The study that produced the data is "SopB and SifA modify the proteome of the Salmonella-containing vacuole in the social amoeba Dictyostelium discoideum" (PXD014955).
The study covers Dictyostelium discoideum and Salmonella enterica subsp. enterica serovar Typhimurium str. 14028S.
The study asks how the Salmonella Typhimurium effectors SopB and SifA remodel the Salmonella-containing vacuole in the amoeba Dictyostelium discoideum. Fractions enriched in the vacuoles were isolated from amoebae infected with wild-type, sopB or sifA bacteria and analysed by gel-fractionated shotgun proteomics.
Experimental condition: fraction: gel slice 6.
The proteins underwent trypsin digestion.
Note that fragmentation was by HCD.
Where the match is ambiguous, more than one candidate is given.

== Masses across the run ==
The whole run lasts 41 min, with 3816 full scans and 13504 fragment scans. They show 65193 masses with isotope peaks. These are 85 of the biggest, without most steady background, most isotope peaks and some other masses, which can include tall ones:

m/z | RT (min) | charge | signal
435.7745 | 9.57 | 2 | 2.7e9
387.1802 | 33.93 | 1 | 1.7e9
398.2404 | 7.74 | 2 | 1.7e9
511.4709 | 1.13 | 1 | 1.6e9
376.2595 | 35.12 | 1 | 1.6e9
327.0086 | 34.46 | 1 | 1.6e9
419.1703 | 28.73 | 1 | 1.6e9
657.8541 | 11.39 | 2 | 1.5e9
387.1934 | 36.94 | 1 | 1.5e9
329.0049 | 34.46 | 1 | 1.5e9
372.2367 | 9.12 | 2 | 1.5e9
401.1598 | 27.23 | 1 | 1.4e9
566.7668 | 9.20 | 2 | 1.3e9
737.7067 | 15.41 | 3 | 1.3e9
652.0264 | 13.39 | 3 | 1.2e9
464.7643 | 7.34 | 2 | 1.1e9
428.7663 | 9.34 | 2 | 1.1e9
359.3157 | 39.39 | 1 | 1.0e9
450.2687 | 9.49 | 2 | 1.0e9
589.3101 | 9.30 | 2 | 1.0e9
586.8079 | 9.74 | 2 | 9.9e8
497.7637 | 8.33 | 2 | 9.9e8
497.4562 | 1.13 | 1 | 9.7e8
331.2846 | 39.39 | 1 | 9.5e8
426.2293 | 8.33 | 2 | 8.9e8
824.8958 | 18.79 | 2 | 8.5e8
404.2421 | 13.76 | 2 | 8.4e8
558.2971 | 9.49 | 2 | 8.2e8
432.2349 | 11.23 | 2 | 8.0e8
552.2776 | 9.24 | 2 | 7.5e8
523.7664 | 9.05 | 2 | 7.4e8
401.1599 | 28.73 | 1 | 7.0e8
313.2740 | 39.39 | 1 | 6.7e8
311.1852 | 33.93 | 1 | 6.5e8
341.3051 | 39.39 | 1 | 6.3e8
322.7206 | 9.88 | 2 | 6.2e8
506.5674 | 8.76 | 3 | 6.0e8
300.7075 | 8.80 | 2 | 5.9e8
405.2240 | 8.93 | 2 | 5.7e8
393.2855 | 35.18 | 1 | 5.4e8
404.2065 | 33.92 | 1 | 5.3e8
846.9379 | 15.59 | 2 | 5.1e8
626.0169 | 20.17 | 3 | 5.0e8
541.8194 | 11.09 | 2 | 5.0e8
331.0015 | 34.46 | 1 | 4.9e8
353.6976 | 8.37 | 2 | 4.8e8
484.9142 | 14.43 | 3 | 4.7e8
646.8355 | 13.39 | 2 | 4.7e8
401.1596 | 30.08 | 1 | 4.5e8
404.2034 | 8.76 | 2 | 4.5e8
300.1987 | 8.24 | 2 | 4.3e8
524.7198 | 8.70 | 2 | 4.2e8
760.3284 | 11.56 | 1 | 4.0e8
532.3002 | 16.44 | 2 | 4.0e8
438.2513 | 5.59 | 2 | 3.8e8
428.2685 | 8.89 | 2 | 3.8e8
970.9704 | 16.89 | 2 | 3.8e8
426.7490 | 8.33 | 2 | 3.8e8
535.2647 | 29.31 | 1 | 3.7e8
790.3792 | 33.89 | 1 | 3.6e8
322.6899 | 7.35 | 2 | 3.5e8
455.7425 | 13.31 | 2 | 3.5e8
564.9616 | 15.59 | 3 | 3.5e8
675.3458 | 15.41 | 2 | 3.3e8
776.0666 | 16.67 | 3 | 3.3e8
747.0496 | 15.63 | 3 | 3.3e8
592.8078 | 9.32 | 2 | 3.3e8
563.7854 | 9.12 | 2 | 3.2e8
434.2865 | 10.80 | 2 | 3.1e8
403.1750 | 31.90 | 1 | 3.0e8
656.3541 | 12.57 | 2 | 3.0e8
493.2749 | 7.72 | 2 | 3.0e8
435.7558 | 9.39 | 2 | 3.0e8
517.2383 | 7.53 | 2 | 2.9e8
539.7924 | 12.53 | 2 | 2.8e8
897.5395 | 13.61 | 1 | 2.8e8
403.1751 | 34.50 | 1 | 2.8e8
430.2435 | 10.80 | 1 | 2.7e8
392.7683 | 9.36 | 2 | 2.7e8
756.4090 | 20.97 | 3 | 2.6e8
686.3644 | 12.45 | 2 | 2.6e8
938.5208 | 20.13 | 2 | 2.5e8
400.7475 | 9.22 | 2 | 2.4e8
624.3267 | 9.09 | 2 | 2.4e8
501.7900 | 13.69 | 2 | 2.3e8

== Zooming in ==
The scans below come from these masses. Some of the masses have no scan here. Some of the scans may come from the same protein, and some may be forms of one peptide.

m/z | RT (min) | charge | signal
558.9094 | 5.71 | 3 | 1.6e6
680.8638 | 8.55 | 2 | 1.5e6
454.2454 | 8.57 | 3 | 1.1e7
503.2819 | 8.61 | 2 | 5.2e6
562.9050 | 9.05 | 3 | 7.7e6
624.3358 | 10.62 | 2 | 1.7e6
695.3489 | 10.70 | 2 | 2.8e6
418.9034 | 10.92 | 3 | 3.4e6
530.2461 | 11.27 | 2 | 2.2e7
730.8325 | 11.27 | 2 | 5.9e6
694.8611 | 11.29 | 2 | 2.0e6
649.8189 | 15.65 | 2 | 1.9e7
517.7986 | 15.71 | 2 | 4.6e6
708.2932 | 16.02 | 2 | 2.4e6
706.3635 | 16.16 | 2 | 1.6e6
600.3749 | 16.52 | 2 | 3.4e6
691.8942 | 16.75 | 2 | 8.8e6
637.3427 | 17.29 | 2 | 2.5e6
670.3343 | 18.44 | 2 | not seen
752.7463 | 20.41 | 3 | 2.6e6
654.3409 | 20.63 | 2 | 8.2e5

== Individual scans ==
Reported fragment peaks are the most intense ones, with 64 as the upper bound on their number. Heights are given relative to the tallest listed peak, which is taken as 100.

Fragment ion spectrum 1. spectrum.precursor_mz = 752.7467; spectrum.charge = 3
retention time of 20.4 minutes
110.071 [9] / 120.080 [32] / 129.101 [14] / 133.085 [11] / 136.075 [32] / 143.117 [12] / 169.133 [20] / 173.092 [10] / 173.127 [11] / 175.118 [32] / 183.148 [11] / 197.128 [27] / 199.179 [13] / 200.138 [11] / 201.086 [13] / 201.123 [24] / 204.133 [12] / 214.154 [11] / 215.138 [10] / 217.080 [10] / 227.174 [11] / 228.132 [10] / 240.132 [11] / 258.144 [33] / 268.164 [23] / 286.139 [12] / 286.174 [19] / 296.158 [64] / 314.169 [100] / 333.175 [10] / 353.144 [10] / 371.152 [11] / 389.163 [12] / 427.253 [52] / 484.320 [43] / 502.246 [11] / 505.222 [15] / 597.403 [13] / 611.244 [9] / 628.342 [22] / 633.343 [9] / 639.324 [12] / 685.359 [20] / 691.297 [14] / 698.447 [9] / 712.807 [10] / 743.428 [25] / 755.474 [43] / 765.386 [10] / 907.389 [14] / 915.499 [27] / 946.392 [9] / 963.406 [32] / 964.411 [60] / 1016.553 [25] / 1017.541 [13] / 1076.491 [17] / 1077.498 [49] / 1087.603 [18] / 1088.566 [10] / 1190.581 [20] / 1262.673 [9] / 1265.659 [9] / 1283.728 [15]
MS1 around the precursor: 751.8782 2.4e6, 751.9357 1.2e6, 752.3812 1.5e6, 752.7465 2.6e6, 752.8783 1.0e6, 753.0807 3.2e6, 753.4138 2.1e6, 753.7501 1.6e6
Peptide: ATSEILGSLTPVATC[+57.0215]GTLPLVR
ID confidence: 0.99
Source protein: Acetylornithine deacetylase (argE, P54638)
Fragment matches: 173.092 is b2+, 175.118 is y1+, 240.132 is int(LGS-H2O), 258.144 is int(LGS), 268.164 is int(PVA), 371.152 is b4-H2O+, 389.163 is b4+, 484.320 is y4+, 502.246 is b5+, 597.403 is y5+, 633.343 is y12-H2O++, 698.447 is y6+, 755.474 is y7+, 915.499 is y8+, 1016.553 is y9+, 1087.603 is y10+, 1283.728 is y12+

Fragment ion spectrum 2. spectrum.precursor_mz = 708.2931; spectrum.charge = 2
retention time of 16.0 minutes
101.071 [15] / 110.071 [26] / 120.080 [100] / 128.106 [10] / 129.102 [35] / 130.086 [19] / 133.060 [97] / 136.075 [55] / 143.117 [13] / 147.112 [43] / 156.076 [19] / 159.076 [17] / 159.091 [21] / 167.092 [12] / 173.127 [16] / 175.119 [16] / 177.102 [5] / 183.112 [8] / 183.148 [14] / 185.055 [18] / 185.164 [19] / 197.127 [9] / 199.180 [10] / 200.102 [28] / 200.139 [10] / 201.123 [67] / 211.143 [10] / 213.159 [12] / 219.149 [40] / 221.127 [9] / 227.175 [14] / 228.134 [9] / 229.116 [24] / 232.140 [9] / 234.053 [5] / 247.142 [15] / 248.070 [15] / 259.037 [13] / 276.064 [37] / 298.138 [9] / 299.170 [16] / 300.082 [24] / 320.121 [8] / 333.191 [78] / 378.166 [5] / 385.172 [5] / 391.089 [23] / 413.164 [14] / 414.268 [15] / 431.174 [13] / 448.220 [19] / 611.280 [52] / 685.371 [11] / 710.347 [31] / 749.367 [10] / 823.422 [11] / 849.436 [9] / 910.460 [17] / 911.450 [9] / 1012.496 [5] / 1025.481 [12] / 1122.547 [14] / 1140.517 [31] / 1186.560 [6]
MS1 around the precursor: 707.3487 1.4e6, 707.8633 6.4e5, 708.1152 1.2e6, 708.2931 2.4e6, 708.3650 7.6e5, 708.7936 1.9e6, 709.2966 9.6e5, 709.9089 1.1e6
Peptide: DC[+57.0215]DDSLVYDWK
ID confidence: 0.99
Source protein: Glutathione S-transferase domain-containing protein (efa1G, B0G141)
Fragment matches: 129.102 is y1-H2O+, 130.086 is y1-NH3+, 136.075 is Y immonium, 147.112 is y1+, 159.091 is W immonium, 248.070 is a2+, 276.064 is b2+, 333.191 is y2+, 378.166 is int(VYD), 391.089 is b3+, 431.174 is int(DDSL), 448.220 is y3+, 611.280 is y4+, 710.347 is y5+, 823.422 is y6+, 910.460 is y7+, 1025.481 is y8+, 1140.517 is y9+

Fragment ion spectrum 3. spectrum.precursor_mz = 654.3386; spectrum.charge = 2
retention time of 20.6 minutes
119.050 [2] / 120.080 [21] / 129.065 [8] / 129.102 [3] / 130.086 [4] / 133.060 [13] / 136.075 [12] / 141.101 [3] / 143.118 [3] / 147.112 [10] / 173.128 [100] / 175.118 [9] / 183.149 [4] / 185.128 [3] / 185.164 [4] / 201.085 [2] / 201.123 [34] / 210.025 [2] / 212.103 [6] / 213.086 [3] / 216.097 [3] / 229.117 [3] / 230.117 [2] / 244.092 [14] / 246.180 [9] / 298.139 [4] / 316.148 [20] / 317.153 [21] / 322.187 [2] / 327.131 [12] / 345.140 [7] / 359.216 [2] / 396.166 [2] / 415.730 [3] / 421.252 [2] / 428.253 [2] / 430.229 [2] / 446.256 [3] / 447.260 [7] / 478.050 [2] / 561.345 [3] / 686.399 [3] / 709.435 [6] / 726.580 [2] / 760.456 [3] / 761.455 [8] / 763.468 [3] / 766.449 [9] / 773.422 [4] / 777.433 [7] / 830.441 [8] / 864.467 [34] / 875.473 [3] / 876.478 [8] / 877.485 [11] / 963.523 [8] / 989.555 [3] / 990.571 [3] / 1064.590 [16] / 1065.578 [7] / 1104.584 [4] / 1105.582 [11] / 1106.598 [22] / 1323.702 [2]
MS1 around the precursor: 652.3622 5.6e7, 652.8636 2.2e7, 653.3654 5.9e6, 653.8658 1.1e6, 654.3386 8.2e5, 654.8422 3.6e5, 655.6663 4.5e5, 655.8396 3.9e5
Peptide: DQTVSGLWVFR
ID confidence: 0.99
Source protein: Glutathione S-transferase domain-containing protein (efa1G, B0G141)
Fragment matches: 120.080 is F immonium, 175.118 is y1+, 216.097 is a2+, 244.092 is b2+, 322.187 is y2+, 327.131 is b3-H2O+, 345.140 is b3+, 421.252 is y3+, 777.433 is y6+, 864.467 is y7+, 963.523 is y8+, 1064.590 is y9+

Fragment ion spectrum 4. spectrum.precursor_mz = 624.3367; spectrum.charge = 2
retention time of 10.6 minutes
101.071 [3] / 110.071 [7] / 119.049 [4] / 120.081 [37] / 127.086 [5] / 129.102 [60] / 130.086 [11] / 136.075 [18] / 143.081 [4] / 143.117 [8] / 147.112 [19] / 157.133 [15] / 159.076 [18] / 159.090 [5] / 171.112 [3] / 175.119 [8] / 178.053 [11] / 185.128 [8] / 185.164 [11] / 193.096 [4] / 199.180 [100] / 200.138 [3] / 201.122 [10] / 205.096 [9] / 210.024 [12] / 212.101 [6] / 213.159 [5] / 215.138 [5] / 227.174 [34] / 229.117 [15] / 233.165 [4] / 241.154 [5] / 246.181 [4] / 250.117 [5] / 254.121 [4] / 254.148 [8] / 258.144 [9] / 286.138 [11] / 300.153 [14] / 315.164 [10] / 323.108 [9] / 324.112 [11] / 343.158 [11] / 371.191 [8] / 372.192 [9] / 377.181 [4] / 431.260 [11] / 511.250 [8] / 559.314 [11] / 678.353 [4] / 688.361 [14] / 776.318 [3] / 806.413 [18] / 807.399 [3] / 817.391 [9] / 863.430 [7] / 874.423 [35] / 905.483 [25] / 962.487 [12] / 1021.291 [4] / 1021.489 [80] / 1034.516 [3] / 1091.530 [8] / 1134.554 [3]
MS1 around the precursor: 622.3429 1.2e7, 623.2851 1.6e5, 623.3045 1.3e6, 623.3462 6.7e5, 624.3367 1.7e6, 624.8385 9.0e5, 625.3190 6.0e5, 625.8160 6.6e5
Peptide: IIFGEEQGGAVK
ID confidence: 0.99
Source protein: Glutathione S-transferase domain-containing protein (efa1G, B0G141)
Fragment matches: 101.071 is Q immonium, 120.081 is F immonium, 129.102 is y1-H2O+, 130.086 is y1-NH3+, 143.117 is int(AV-CO), 147.112 is y1+, 171.112 is int(AV), 199.180 is a2+, 205.096 is int(FG), 227.174 is b2+, 246.181 is y2+, 431.260 is b4+, 511.250 is y10++, 559.314 is y6+, 688.361 is y7+, 817.391 is y8+, 874.423 is b8+, 1021.489 is y10+, 1134.554 is y11+

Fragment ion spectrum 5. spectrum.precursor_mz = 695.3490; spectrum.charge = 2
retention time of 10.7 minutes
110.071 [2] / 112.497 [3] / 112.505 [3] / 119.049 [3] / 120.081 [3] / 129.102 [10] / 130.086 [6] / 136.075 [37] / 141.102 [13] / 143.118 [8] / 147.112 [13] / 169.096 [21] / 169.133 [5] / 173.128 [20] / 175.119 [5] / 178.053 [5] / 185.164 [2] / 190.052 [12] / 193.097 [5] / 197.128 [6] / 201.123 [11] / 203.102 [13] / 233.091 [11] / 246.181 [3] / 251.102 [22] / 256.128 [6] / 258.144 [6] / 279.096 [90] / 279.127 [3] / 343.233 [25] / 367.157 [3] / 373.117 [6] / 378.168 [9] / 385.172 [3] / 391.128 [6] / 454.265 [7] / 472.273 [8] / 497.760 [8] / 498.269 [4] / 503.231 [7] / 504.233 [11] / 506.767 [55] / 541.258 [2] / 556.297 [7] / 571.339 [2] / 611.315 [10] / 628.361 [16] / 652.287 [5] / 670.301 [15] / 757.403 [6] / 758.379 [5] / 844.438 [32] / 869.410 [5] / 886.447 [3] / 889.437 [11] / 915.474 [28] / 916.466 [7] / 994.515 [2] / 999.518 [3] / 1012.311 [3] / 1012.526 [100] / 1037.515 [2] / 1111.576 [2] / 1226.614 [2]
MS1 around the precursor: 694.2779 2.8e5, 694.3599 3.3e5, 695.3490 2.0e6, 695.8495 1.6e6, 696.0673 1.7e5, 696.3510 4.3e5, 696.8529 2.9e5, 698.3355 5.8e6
Peptide: YDVPASEGVEPVK
ID confidence: 0.99
Source protein: Acetylornithine deacetylase (argE, P54638)
Fragment matches: 129.102 is y1-H2O+, 130.086 is y1-NH3+, 136.075 is Y immonium, 141.102 is int(PA-CO), 147.112 is y1+, 169.096 is int(PA), 169.133 is int(VP-CO), 197.128 is int(VP), 246.181 is y2+, 251.102 is a2+, 256.128 is int(PAS), 279.096 is b2+, 343.233 is y3+, 378.168 is b3+, 385.172 is int(PASE), 454.265 is y4-H2O+, 472.273 is y4+, 497.760 is y10-H2O++, 506.767 is y10++, 541.258 is int(PASEGV), 556.297 is y11++, 571.339 is y5+, 628.361 is y6+, 757.403 is y7+, 844.438 is y8+, 915.474 is y9+, 994.515 is y10-H2O+, 1012.526 is y10+, 1226.614 is y12+

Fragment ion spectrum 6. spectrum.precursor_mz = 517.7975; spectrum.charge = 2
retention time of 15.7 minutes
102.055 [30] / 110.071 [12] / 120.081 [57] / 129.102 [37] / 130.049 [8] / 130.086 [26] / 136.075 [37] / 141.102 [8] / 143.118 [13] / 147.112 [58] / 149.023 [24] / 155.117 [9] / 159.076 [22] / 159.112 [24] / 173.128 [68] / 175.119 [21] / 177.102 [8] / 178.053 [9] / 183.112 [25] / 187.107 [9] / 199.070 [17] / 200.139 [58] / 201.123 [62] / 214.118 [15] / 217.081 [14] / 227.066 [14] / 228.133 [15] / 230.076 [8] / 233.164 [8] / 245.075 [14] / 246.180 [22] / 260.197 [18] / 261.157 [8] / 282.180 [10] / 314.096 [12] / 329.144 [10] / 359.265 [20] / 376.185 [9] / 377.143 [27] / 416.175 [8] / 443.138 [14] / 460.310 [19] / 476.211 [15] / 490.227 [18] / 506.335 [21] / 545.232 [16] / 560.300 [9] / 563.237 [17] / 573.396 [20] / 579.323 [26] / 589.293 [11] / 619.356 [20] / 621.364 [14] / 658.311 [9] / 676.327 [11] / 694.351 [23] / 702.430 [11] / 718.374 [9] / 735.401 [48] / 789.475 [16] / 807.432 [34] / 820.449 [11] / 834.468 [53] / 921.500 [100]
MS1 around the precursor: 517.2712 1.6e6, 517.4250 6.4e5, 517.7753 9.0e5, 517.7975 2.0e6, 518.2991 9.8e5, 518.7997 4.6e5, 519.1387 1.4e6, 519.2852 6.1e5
Peptide: ISVNDFIVK
ID confidence: 0.99
Source protein: Dihydrolipoyllysine-residue acetyltransferase component of pyruvate dehydrogenase complex, mitochondrial (pdhC, P36413)
Fragment matches: 120.081 is F immonium, 129.102 is y1-H2O+, 130.086 is y1-NH3+, 147.112 is y1+, 159.112 is int(SV-CO), 173.128 is a2+, 183.112 is b2-H2O+, 187.107 is int(SV), 201.123 is b2+, 214.118 is int(VN), 230.076 is int(ND), 233.164 is int(FI-CO), 246.180 is y2+, 261.157 is int(FI), 282.180 is b3-H2O+, 329.144 is int(VND), 359.265 is y3+, 376.185 is int(DFI), 377.143 is int(NDF), 416.175 is int(SVND), 476.211 is int(VNDF), 490.227 is int(NDFI), 506.335 is y4+, 621.364 is y5+, 658.311 is b6-H2O+, 676.327 is b6+, 718.374 is y6-NH3+, 735.401 is y6+, 834.468 is y7+, 921.500 is y8+

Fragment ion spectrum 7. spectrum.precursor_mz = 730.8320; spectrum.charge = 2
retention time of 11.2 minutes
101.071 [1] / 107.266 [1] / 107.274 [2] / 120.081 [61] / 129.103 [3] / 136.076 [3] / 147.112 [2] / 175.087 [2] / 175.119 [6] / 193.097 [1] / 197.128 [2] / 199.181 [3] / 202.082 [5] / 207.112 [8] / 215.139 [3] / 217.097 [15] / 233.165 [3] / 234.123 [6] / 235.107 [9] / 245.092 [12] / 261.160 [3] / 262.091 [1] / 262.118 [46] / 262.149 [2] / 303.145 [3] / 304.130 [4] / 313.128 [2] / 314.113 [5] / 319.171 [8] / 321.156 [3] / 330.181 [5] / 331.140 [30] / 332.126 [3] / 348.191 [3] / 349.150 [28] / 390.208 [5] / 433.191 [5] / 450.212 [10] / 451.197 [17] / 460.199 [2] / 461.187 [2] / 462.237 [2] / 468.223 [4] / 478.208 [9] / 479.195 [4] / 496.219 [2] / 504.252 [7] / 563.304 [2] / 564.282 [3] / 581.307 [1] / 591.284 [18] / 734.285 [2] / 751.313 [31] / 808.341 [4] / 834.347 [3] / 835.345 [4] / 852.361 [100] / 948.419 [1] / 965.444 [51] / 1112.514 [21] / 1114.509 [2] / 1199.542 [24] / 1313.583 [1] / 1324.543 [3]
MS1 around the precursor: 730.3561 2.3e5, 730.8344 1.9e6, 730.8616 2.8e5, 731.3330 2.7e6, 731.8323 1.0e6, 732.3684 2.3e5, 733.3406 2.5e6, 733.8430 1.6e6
Peptide: FNSFITC[+57.0215]SNAGSR
ID confidence: 0.99
Source protein: SCP domain-containing protein (DDB_G0292288, Q54DG5)
Fragment matches: 120.081 is F immonium, 175.119 is y1+, 197.128 is int(IT-H2O), 202.082 is int(NS), 207.112 is int(SF-CO), 215.139 is int(IT), 217.097 is int(SF-H2O), 233.165 is int(FI-CO), 234.123 is a2+, 235.107 is int(SF), 245.092 is b2-NH3+, 261.160 is int(FI), 262.118 is b2+, 262.149 is y2+, 319.171 is y3+, 321.156 is a3+, 330.181 is int(SFI-H2O), 331.140 is b3-H2O+, 332.126 is b3-NH3+, 348.191 is int(SFI), 349.150 is b3+, 390.208 is y4+, 462.237 is int(NSFI), 468.223 is a4+, 478.208 is b4-H2O+, 479.195 is b4-NH3+, 496.219 is b4+, 504.252 is y5+, 591.284 is y6+, 734.285 is y7-NH3+, 751.313 is y7+, 834.347 is y8-H2O+, 852.361 is y8+, 948.419 is y9-NH3+, 965.444 is y9+, 1112.514 is y10+, 1199.542 is y11+, 1313.583 is y12+

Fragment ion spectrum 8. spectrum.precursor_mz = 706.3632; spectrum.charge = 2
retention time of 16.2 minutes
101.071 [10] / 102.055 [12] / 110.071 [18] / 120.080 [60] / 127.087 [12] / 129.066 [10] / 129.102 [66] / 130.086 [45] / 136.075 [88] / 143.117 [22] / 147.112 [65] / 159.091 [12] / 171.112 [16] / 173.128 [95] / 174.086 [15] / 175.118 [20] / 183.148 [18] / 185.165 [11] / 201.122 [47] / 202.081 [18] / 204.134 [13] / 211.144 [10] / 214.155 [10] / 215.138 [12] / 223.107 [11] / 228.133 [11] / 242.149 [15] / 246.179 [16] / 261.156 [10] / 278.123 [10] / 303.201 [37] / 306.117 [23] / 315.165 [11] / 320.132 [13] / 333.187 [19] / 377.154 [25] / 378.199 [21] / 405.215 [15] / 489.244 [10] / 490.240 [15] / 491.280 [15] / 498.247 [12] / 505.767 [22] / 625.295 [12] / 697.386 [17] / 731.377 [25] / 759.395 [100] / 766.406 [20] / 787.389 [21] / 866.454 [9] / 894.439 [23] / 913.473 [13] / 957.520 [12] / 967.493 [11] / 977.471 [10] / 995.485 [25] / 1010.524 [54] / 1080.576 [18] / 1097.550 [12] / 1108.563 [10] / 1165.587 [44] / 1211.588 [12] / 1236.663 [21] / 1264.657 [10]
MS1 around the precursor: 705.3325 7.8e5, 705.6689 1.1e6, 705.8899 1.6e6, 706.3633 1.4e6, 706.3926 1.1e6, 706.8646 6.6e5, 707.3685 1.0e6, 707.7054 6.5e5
Peptide: SLNSPFFQIGSSK
ID confidence: 0.98
Source protein: TNF receptor-associated factor family protein DDB_G0273433/DDB_G0273509 (DDB_G0273433, Q557K0)
Fragment matches: 101.071 is Q immonium, 120.080 is F immonium, 129.102 is y1-H2O+, 130.086 is y1-NH3+, 147.112 is y1+, 173.128 is a2+, 201.122 is b2+, 315.165 is b3+, 378.199 is y4+, 491.280 is y5+, 505.767 is y9++, 766.406 is y7+, 913.473 is y8+, 1010.524 is y9+, 1097.550 is y10+, 1211.588 is y11+

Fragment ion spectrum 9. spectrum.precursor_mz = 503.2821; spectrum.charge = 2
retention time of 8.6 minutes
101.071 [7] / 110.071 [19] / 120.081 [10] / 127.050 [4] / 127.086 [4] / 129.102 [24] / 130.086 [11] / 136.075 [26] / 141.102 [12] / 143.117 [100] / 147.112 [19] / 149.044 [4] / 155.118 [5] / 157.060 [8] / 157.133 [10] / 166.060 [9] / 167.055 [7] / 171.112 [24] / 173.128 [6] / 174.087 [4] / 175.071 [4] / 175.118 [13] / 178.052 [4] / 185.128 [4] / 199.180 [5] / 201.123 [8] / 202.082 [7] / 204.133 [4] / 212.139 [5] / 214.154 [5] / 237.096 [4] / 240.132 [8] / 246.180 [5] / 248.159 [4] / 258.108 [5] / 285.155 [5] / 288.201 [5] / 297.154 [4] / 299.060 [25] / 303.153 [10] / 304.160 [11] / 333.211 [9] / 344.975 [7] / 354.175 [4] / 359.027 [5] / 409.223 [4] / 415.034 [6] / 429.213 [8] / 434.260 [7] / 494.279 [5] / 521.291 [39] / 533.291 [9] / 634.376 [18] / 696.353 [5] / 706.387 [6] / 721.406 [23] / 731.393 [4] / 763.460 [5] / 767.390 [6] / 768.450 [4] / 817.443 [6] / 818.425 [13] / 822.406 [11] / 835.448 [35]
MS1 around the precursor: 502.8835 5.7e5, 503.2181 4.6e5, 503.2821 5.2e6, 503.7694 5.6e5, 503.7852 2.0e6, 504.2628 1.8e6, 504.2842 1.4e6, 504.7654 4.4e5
Peptide: GLNSISTSVK
ID confidence: 0.99
Source protein: Dihydrolipoyllysine-residue acetyltransferase component of pyruvate dehydrogenase complex, mitochondrial (pdhC, P36413)
Fragment matches: 129.102 is y1-H2O+, 130.086 is y1-NH3+, 143.117 is a2+, 147.112 is y1+, 171.112 is b2+, 173.128 is int(SI-CO), 174.087 is int(NS-CO), 201.123 is int(SI), 202.082 is int(NS), 246.180 is y2+, 285.155 is b3+, 333.211 is y3+, 354.175 is b4-H2O+, 409.223 is y8-H2O++, 434.260 is y4+, 494.279 is parent-H2O++, 521.291 is y5+, 634.376 is y6+, 721.406 is y7+, 817.443 is y8-H2O+, 818.425 is y8-NH3+, 835.448 is y8+

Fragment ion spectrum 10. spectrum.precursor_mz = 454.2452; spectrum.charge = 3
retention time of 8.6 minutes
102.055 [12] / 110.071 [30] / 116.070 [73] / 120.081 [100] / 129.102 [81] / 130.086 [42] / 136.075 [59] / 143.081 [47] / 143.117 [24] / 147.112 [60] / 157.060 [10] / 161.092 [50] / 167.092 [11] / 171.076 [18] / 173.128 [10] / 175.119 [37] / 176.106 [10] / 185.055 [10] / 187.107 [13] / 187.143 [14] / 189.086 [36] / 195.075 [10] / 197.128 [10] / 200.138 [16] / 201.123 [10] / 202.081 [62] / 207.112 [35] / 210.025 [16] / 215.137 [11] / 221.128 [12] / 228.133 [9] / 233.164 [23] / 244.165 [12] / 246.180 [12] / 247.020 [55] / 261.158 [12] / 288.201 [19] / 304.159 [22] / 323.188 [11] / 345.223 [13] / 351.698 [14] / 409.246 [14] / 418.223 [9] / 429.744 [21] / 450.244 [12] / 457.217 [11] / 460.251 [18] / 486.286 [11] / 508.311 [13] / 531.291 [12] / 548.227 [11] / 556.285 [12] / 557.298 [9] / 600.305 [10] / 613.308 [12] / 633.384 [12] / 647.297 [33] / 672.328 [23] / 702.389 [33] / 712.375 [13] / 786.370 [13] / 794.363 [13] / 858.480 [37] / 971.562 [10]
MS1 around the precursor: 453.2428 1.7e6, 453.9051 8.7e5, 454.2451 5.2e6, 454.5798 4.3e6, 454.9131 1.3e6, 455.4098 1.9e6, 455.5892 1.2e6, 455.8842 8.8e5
Peptide: STSNLGVGHVYVK
ID confidence: 0.99
Source protein: SCP domain-containing protein (DDB_G0292288, Q54DG5)
Fragment matches: 110.071 is H immonium, 129.102 is y1-H2O+, 130.086 is y1-NH3+, 136.075 is Y immonium, 147.112 is y1+, 161.092 is a2+, 171.076 is b2-H2O+, 189.086 is b2+, 246.180 is y2+, 323.188 is y5++, 351.698 is y6++, 409.246 is y3+, 429.744 is y8++, 457.217 is int(GHVY), 486.286 is y9++, 508.311 is y4+, 702.389 is y6+, 858.480 is y8+, 971.562 is y9+

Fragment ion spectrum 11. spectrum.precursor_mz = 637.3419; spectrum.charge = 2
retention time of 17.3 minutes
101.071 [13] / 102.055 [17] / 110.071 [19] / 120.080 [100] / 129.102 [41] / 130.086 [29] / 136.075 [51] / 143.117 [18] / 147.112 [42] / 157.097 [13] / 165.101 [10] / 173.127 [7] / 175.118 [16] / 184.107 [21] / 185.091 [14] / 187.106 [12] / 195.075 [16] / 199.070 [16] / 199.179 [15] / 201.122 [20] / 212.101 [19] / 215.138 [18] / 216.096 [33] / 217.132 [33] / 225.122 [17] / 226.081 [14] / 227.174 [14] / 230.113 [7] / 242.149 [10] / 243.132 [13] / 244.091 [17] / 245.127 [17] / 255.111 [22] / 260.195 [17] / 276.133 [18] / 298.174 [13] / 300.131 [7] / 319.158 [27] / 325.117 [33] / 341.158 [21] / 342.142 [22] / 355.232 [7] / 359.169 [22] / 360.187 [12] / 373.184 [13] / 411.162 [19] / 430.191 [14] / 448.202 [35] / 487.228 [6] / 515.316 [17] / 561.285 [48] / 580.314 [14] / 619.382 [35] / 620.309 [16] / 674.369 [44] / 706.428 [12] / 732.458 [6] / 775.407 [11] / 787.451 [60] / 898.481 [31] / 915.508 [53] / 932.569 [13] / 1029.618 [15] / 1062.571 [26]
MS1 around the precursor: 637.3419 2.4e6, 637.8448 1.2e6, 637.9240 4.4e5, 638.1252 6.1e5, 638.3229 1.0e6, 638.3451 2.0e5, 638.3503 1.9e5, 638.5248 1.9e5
Peptide: NPFQLIIEGDK
ID confidence: 0.99
Source protein: Acetylornithine deacetylase (argE, P54638)
Fragment matches: 101.071 is Q immonium, 102.055 is E immonium, 120.080 is F immonium, 129.102 is y1-H2O+, 130.086 is y1-NH3+, 147.112 is y1+, 184.107 is a2+, 195.075 is b2-NH3+, 199.179 is int(LI-CO), 212.101 is b2+, 215.138 is int(IE-CO), 217.132 is int(PF-CO), 225.122 is int(IE-H2O), 227.174 is int(LI), 242.149 is int(QL), 243.132 is int(IE), 245.127 is int(PF), 276.133 is int(FQ), 319.158 is y3+, 341.158 is b3-H2O+, 342.142 is b3-NH3+, 355.232 is int(QLI), 359.169 is b3+, 373.184 is int(PFQ), 430.191 is y4-H2O+, 448.202 is y4+, 487.228 is b4+, 561.285 is y5+, 580.314 is y10++, 674.369 is y6+, 787.451 is y7+, 898.481 is y8-NH3+, 915.508 is y8+, 1062.571 is y9+

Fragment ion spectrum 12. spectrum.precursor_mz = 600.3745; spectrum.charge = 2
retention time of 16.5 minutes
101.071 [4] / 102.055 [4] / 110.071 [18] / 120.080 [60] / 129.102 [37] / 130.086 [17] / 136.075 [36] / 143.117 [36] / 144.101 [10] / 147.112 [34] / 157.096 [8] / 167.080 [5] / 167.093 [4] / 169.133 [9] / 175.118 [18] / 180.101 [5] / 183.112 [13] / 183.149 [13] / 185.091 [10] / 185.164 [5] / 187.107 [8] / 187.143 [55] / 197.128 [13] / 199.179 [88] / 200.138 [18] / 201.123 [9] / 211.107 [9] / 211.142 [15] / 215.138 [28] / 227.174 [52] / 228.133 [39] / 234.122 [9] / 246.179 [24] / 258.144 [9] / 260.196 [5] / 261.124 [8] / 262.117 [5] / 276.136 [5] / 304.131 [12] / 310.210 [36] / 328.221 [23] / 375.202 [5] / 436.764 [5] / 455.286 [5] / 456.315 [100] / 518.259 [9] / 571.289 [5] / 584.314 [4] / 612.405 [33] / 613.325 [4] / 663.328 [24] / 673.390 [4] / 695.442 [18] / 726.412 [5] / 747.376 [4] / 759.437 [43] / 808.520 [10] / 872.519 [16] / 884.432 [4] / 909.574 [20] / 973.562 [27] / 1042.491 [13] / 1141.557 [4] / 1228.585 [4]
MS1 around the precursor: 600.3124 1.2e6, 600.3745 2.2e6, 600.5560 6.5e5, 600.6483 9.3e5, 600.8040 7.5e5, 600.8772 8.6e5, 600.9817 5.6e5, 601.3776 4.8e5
Peptide: LLTLM[+15.9949]GVPIVK
ID confidence: 0.95
Source protein: Flap endonuclease 1 (repG, Q54NU0)
Fragment matches: 129.102 is y1-H2O+, 130.086 is y1-NH3+, 147.112 is y1+, 157.096 is int(GV), 169.133 is int(VP-CO), 183.149 is int(PI-CO), 187.143 is int(LT-CO), 197.128 is int(VP), 199.179 is a2+, 211.142 is int(PI), 215.138 is int(LT), 227.174 is b2+, 246.179 is y2+, 261.124 is int(LM[+15.9949]), 304.131 is int(M[+15.9949]GV), 310.210 is b3-H2O+, 328.221 is b3+, 436.764 is y8++, 456.315 is y4+, 612.405 is y6+, 695.442 is y7-CH4SO+, 726.412 is b7-H2O+, 759.437 is y7+, 808.520 is y8-CH4SO+, 872.519 is y8+, 909.574 is y9-CH4SO+, 973.562 is y9+

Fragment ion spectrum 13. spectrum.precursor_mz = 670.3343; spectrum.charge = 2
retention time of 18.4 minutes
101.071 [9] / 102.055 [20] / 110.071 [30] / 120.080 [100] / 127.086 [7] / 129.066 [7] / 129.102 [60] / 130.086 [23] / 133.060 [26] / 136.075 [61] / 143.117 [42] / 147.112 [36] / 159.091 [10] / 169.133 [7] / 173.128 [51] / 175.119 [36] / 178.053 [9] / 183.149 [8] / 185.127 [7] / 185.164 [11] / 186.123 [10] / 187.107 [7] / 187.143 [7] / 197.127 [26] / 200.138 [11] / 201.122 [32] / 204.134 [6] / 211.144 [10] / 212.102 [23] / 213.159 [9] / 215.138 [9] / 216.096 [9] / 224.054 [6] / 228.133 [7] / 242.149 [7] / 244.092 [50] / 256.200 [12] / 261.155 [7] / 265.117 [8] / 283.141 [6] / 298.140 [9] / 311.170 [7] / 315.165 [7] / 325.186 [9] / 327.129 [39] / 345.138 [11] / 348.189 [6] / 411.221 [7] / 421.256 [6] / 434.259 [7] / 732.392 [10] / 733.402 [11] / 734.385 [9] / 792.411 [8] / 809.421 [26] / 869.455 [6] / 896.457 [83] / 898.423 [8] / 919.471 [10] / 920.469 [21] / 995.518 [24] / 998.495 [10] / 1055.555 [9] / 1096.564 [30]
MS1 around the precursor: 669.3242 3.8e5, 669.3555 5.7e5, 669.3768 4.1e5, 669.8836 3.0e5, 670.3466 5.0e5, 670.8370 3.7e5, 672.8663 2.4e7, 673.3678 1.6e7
Compared with scan 3, the neutral mass is about 31.99 Da heavier. Recurring here: that scan's b2+, b3+, y1+ and y3+. Moved by the same mass: that scan's y6+ to 809.421, y7+ to 896.457, y8+ to 995.518, y9+ to 1096.564.
Peptide: DQTVSGLW[+31.9898]VFR
ID confidence: 0.85
Source protein: Glutathione S-transferase domain-containing protein (efa1G, B0G141)
Fragment matches: 101.071 is Q immonium, 120.080 is F immonium, 159.091 is W immonium, 175.119 is y1+, 216.096 is a2+, 244.092 is b2+, 327.129 is b3-H2O+, 345.138 is b3+, 421.256 is y3+, 792.411 is y6-NH3+, 809.421 is y6+, 896.457 is y7+, 995.518 is y8+, 1096.564 is y9+

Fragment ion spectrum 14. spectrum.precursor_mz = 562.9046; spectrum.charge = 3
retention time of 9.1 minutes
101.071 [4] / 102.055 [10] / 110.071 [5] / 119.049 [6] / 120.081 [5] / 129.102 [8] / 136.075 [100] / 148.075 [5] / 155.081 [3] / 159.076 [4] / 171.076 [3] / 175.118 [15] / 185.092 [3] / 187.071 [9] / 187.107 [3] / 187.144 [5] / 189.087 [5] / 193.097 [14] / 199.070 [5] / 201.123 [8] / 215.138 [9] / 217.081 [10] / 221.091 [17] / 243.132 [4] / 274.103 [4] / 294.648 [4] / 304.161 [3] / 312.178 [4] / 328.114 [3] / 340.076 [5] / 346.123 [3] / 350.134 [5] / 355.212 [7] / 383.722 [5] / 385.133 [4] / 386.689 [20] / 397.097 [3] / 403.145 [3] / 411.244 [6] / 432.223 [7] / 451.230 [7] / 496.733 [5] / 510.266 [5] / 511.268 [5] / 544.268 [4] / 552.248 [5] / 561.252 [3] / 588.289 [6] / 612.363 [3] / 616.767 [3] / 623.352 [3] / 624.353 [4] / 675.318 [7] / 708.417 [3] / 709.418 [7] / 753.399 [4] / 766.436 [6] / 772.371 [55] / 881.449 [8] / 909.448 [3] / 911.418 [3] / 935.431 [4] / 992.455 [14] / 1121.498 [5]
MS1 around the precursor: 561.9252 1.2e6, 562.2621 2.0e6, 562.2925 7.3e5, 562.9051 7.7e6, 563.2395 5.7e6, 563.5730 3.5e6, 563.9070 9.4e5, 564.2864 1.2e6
Peptide: YGESEEGYPSHFER
ID confidence: 0.99
Source protein: SCP domain-containing protein (DDB_G0292288, Q54DG5)
Fragment matches: 102.055 is E immonium, 110.071 is H immonium, 120.081 is F immonium, 136.075 is Y immonium, 159.076 is int(GE-CO), 175.118 is y1+, 185.092 is int(PS), 187.071 is int(GE), 189.087 is int(ES-CO), 193.097 is a2+, 199.070 is int(ES-H2O), 217.081 is int(ES), 221.091 is b2+, 274.103 is int(GES), 294.648 is y4++, 304.161 is y2+, 328.114 is int(ESE-H2O), 346.123 is int(ESE), 350.134 is b3+, 386.689 is y6++, 403.145 is int(GESE), 451.230 is y3+, 496.733 is y8++, 552.248 is y9-H2O++, 561.252 is y9++, 588.289 is y4+, 616.767 is y10-H2O++, 675.318 is y5+, 772.371 is y6+, 935.431 is y7+, 992.455 is y8+, 1121.498 is y9+

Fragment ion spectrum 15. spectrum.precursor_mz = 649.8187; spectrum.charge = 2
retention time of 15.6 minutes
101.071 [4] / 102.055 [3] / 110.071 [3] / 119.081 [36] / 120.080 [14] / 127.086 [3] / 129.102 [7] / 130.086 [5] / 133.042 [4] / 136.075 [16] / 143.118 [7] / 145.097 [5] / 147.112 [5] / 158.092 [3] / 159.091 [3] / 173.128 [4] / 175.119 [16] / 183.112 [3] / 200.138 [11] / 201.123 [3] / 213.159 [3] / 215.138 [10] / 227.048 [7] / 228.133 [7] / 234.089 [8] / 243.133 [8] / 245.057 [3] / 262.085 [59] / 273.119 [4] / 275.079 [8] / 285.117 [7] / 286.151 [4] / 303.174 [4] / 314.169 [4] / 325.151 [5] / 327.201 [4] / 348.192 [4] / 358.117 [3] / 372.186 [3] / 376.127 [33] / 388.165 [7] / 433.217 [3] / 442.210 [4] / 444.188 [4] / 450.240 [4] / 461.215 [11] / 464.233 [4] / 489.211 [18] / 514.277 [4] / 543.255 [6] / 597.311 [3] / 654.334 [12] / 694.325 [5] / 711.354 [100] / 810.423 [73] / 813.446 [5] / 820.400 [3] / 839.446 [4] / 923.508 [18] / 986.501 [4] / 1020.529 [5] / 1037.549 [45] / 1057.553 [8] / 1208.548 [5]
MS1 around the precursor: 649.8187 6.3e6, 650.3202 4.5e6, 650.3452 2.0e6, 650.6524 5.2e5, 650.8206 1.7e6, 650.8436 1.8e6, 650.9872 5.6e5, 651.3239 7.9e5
Peptide: TC[+57.0215]NLVGGFFQR
ID confidence: 0.99
Source protein: Glutathione S-transferase domain-containing protein (efa1G, B0G141)
Fragment matches: 101.071 is Q immonium, 120.080 is F immonium, 133.042 is C(cam) immonium, 158.092 is y1-NH3+, 175.119 is y1+, 200.138 is int(NL-CO), 213.159 is int(LV), 228.133 is int(NL), 234.089 is a2+, 262.085 is b2+, 275.079 is int(C[+57.0215]N), 286.151 is y2-NH3+, 303.174 is y2+, 327.201 is int(NLV), 358.117 is b3-H2O+, 376.127 is b3+, 388.165 is int(C[+57.0215]NL), 433.217 is y3-NH3+, 450.240 is y3+, 461.215 is a4+, 489.211 is b4+, 597.311 is y4+, 654.334 is y5+, 694.325 is y6-NH3+, 711.354 is y6+, 810.423 is y7+, 923.508 is y8+, 1020.529 is y9-NH3+, 1037.549 is y9+

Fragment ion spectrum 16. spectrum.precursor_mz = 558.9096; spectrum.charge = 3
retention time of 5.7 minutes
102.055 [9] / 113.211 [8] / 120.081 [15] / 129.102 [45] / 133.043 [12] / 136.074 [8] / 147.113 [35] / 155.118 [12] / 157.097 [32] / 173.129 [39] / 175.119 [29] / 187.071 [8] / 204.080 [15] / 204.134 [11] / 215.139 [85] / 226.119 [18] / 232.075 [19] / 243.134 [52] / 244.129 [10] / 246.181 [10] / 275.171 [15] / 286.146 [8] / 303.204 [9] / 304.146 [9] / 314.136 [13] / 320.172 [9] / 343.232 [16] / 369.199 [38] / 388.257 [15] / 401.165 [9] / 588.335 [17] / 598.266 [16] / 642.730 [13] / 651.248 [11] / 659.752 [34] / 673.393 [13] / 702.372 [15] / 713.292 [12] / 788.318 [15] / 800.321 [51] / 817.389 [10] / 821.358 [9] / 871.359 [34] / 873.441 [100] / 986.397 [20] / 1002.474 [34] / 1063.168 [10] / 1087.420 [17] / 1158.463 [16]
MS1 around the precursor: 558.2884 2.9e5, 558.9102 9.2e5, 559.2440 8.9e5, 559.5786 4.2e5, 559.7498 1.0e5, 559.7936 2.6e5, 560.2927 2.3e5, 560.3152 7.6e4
Peptide: VGSIC[+57.0215]ATDASDNDGHR
ID confidence: 0.99
Source protein: SCP domain-containing protein (DDB_G0292288, Q54DG5)
Fragment matches: 129.102 is a2+, 133.043 is C(cam) immonium, 157.097 is b2+, 175.119 is y1+, 226.119 is b3-H2O+, 244.129 is b3+, 369.199 is y3+, 598.266 is y5+, 651.248 is y12-NH3++, 659.752 is y12++, 713.292 is y6+, 788.318 is y15++, 800.321 is y7+, 871.359 is y8+, 986.397 is y9+, 1087.420 is y10+, 1158.463 is y11+

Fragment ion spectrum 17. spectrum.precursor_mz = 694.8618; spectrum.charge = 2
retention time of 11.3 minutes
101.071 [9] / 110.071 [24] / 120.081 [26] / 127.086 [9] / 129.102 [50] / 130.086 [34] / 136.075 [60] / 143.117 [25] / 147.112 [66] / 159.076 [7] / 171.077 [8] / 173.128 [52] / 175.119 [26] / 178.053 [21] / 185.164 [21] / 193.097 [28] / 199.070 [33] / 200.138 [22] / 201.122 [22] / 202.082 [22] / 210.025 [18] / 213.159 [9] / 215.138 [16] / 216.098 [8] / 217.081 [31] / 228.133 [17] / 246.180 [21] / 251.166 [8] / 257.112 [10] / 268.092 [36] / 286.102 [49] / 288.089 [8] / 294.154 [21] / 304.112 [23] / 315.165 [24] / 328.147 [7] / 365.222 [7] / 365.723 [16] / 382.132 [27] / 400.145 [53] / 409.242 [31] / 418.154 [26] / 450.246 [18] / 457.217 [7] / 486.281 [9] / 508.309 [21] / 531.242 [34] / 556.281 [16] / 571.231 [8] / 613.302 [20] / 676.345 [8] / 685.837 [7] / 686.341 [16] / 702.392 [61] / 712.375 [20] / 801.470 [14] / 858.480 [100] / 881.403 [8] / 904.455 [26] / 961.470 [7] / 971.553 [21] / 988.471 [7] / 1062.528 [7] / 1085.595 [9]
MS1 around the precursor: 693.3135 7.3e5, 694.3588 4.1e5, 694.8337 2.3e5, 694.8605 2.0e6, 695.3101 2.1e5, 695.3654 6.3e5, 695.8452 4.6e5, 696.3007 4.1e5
Relative to scan 10, this peptide measures about 28.00 Da heavier. The peaks in common include that scan's y1+, y2+, y3+, y4+, y6+, y8+, y9+ and y9++. Moved by the same mass: scan 10's b2+ to 217.081.
Peptide: [+27.9949]-STSNLGVGHVYVK
ID confidence: 0.85
Source protein: SCP domain-containing protein (DDB_G0292288, Q54DG5)
Fragment matches: 110.071 is H immonium, 129.102 is y1-H2O+, 130.086 is y1-NH3+, 136.075 is Y immonium, 147.112 is y1+, 199.070 is b2-H2O+, 200.138 is int(NL-CO), 202.082 is int(SN), 217.081 is b2+, 228.133 is int(NL), 246.180 is y2+, 286.102 is b3-H2O+, 294.154 is int(VGH), 304.112 is b3+, 315.165 is int(SNL), 400.145 is b4-H2O+, 409.242 is y3+, 418.154 is b4+, 457.217 is int(GHVY), 486.281 is y9++, 508.309 is y4+, 531.242 is b5+, 571.231 is b6-NH3+, 613.302 is b12-NH3++, 686.341 is parent-NH3++, 702.392 is y6+, 801.470 is y7+, 858.480 is y8+, 881.403 is b9+, 971.553 is y9+, 1085.595 is y10+

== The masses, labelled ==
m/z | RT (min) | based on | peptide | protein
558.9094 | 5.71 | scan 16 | VGSIC[+57.0215]ATDASDNDGHR | SCP domain-containing protein (Q54DG5)
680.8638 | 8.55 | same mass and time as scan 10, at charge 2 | STSNLGVGHVYVK | SCP domain-containing protein (Q54DG5)
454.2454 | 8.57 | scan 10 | STSNLGVGHVYVK | SCP domain-containing protein (Q54DG5)
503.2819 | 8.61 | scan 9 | GLNSISTSVK | pdhC
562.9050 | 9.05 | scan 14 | YGESEEGYPSHFER | SCP domain-containing protein (Q54DG5)
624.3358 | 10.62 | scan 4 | IIFGEEQGGAVK | efa1G
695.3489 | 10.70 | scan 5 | YDVPASEGVEPVK | argE
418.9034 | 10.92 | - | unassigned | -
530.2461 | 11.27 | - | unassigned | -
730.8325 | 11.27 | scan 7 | FNSFITC[+57.0215]SNAGSR | SCP domain-containing protein (Q54DG5)
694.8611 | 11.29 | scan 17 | [+27.9949]-STSNLGVGHVYVK | SCP domain-containing protein (Q54DG5)
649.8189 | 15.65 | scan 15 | TC[+57.0215]NLVGGFFQR | efa1G
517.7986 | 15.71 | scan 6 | ISVNDFIVK | pdhC
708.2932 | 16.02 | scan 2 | DC[+57.0215]DDSLVYDWK | efa1G
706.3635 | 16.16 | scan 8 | SLNSPFFQIGSSK | DDB_G0273433
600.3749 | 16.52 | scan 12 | LLTLM[+15.9949]GVPIVK | repG
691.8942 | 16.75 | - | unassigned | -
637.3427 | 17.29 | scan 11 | NPFQLIIEGDK | argE
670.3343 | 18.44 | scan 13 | DQTVSGLW[+31.9898]VFR | efa1G
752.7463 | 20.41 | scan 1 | ATSEILGSLTPVATC[+57.0215]GTLPLVR | argE
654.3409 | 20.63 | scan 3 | DQTVSGLWVFR | efa1G

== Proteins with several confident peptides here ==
- Scans 1, 5 and 11: 3 peptides of Acetylornithine deacetylase (argE, P54638). These scans cover residues 117-127, 335-347 and 377-398 of its 447 residues.
- Scans 2, 3, 4, 13 and 15: 4 peptides of Glutathione S-transferase domain-containing protein (efa1G, B0G141). These scans cover residues 309-319, 332-354 and 364-374 of its 410 residues.
- Scans 6 and 9: 2 peptides of Dihydrolipoyllysine-residue acetyltransferase component of pyruvate dehydrogenase complex, mitochondrial (pdhC, P36413). These scans cover residues 461-469 and 520-529 of its 635 residues.
- Scans 7, 10, 14, 16 and 17: 4 peptides of SCP domain-containing protein (DDB_G0292288, Q54DG5). These scans cover residues 25-38, 116-128, 151-166 and 173-185 of its 335 residues.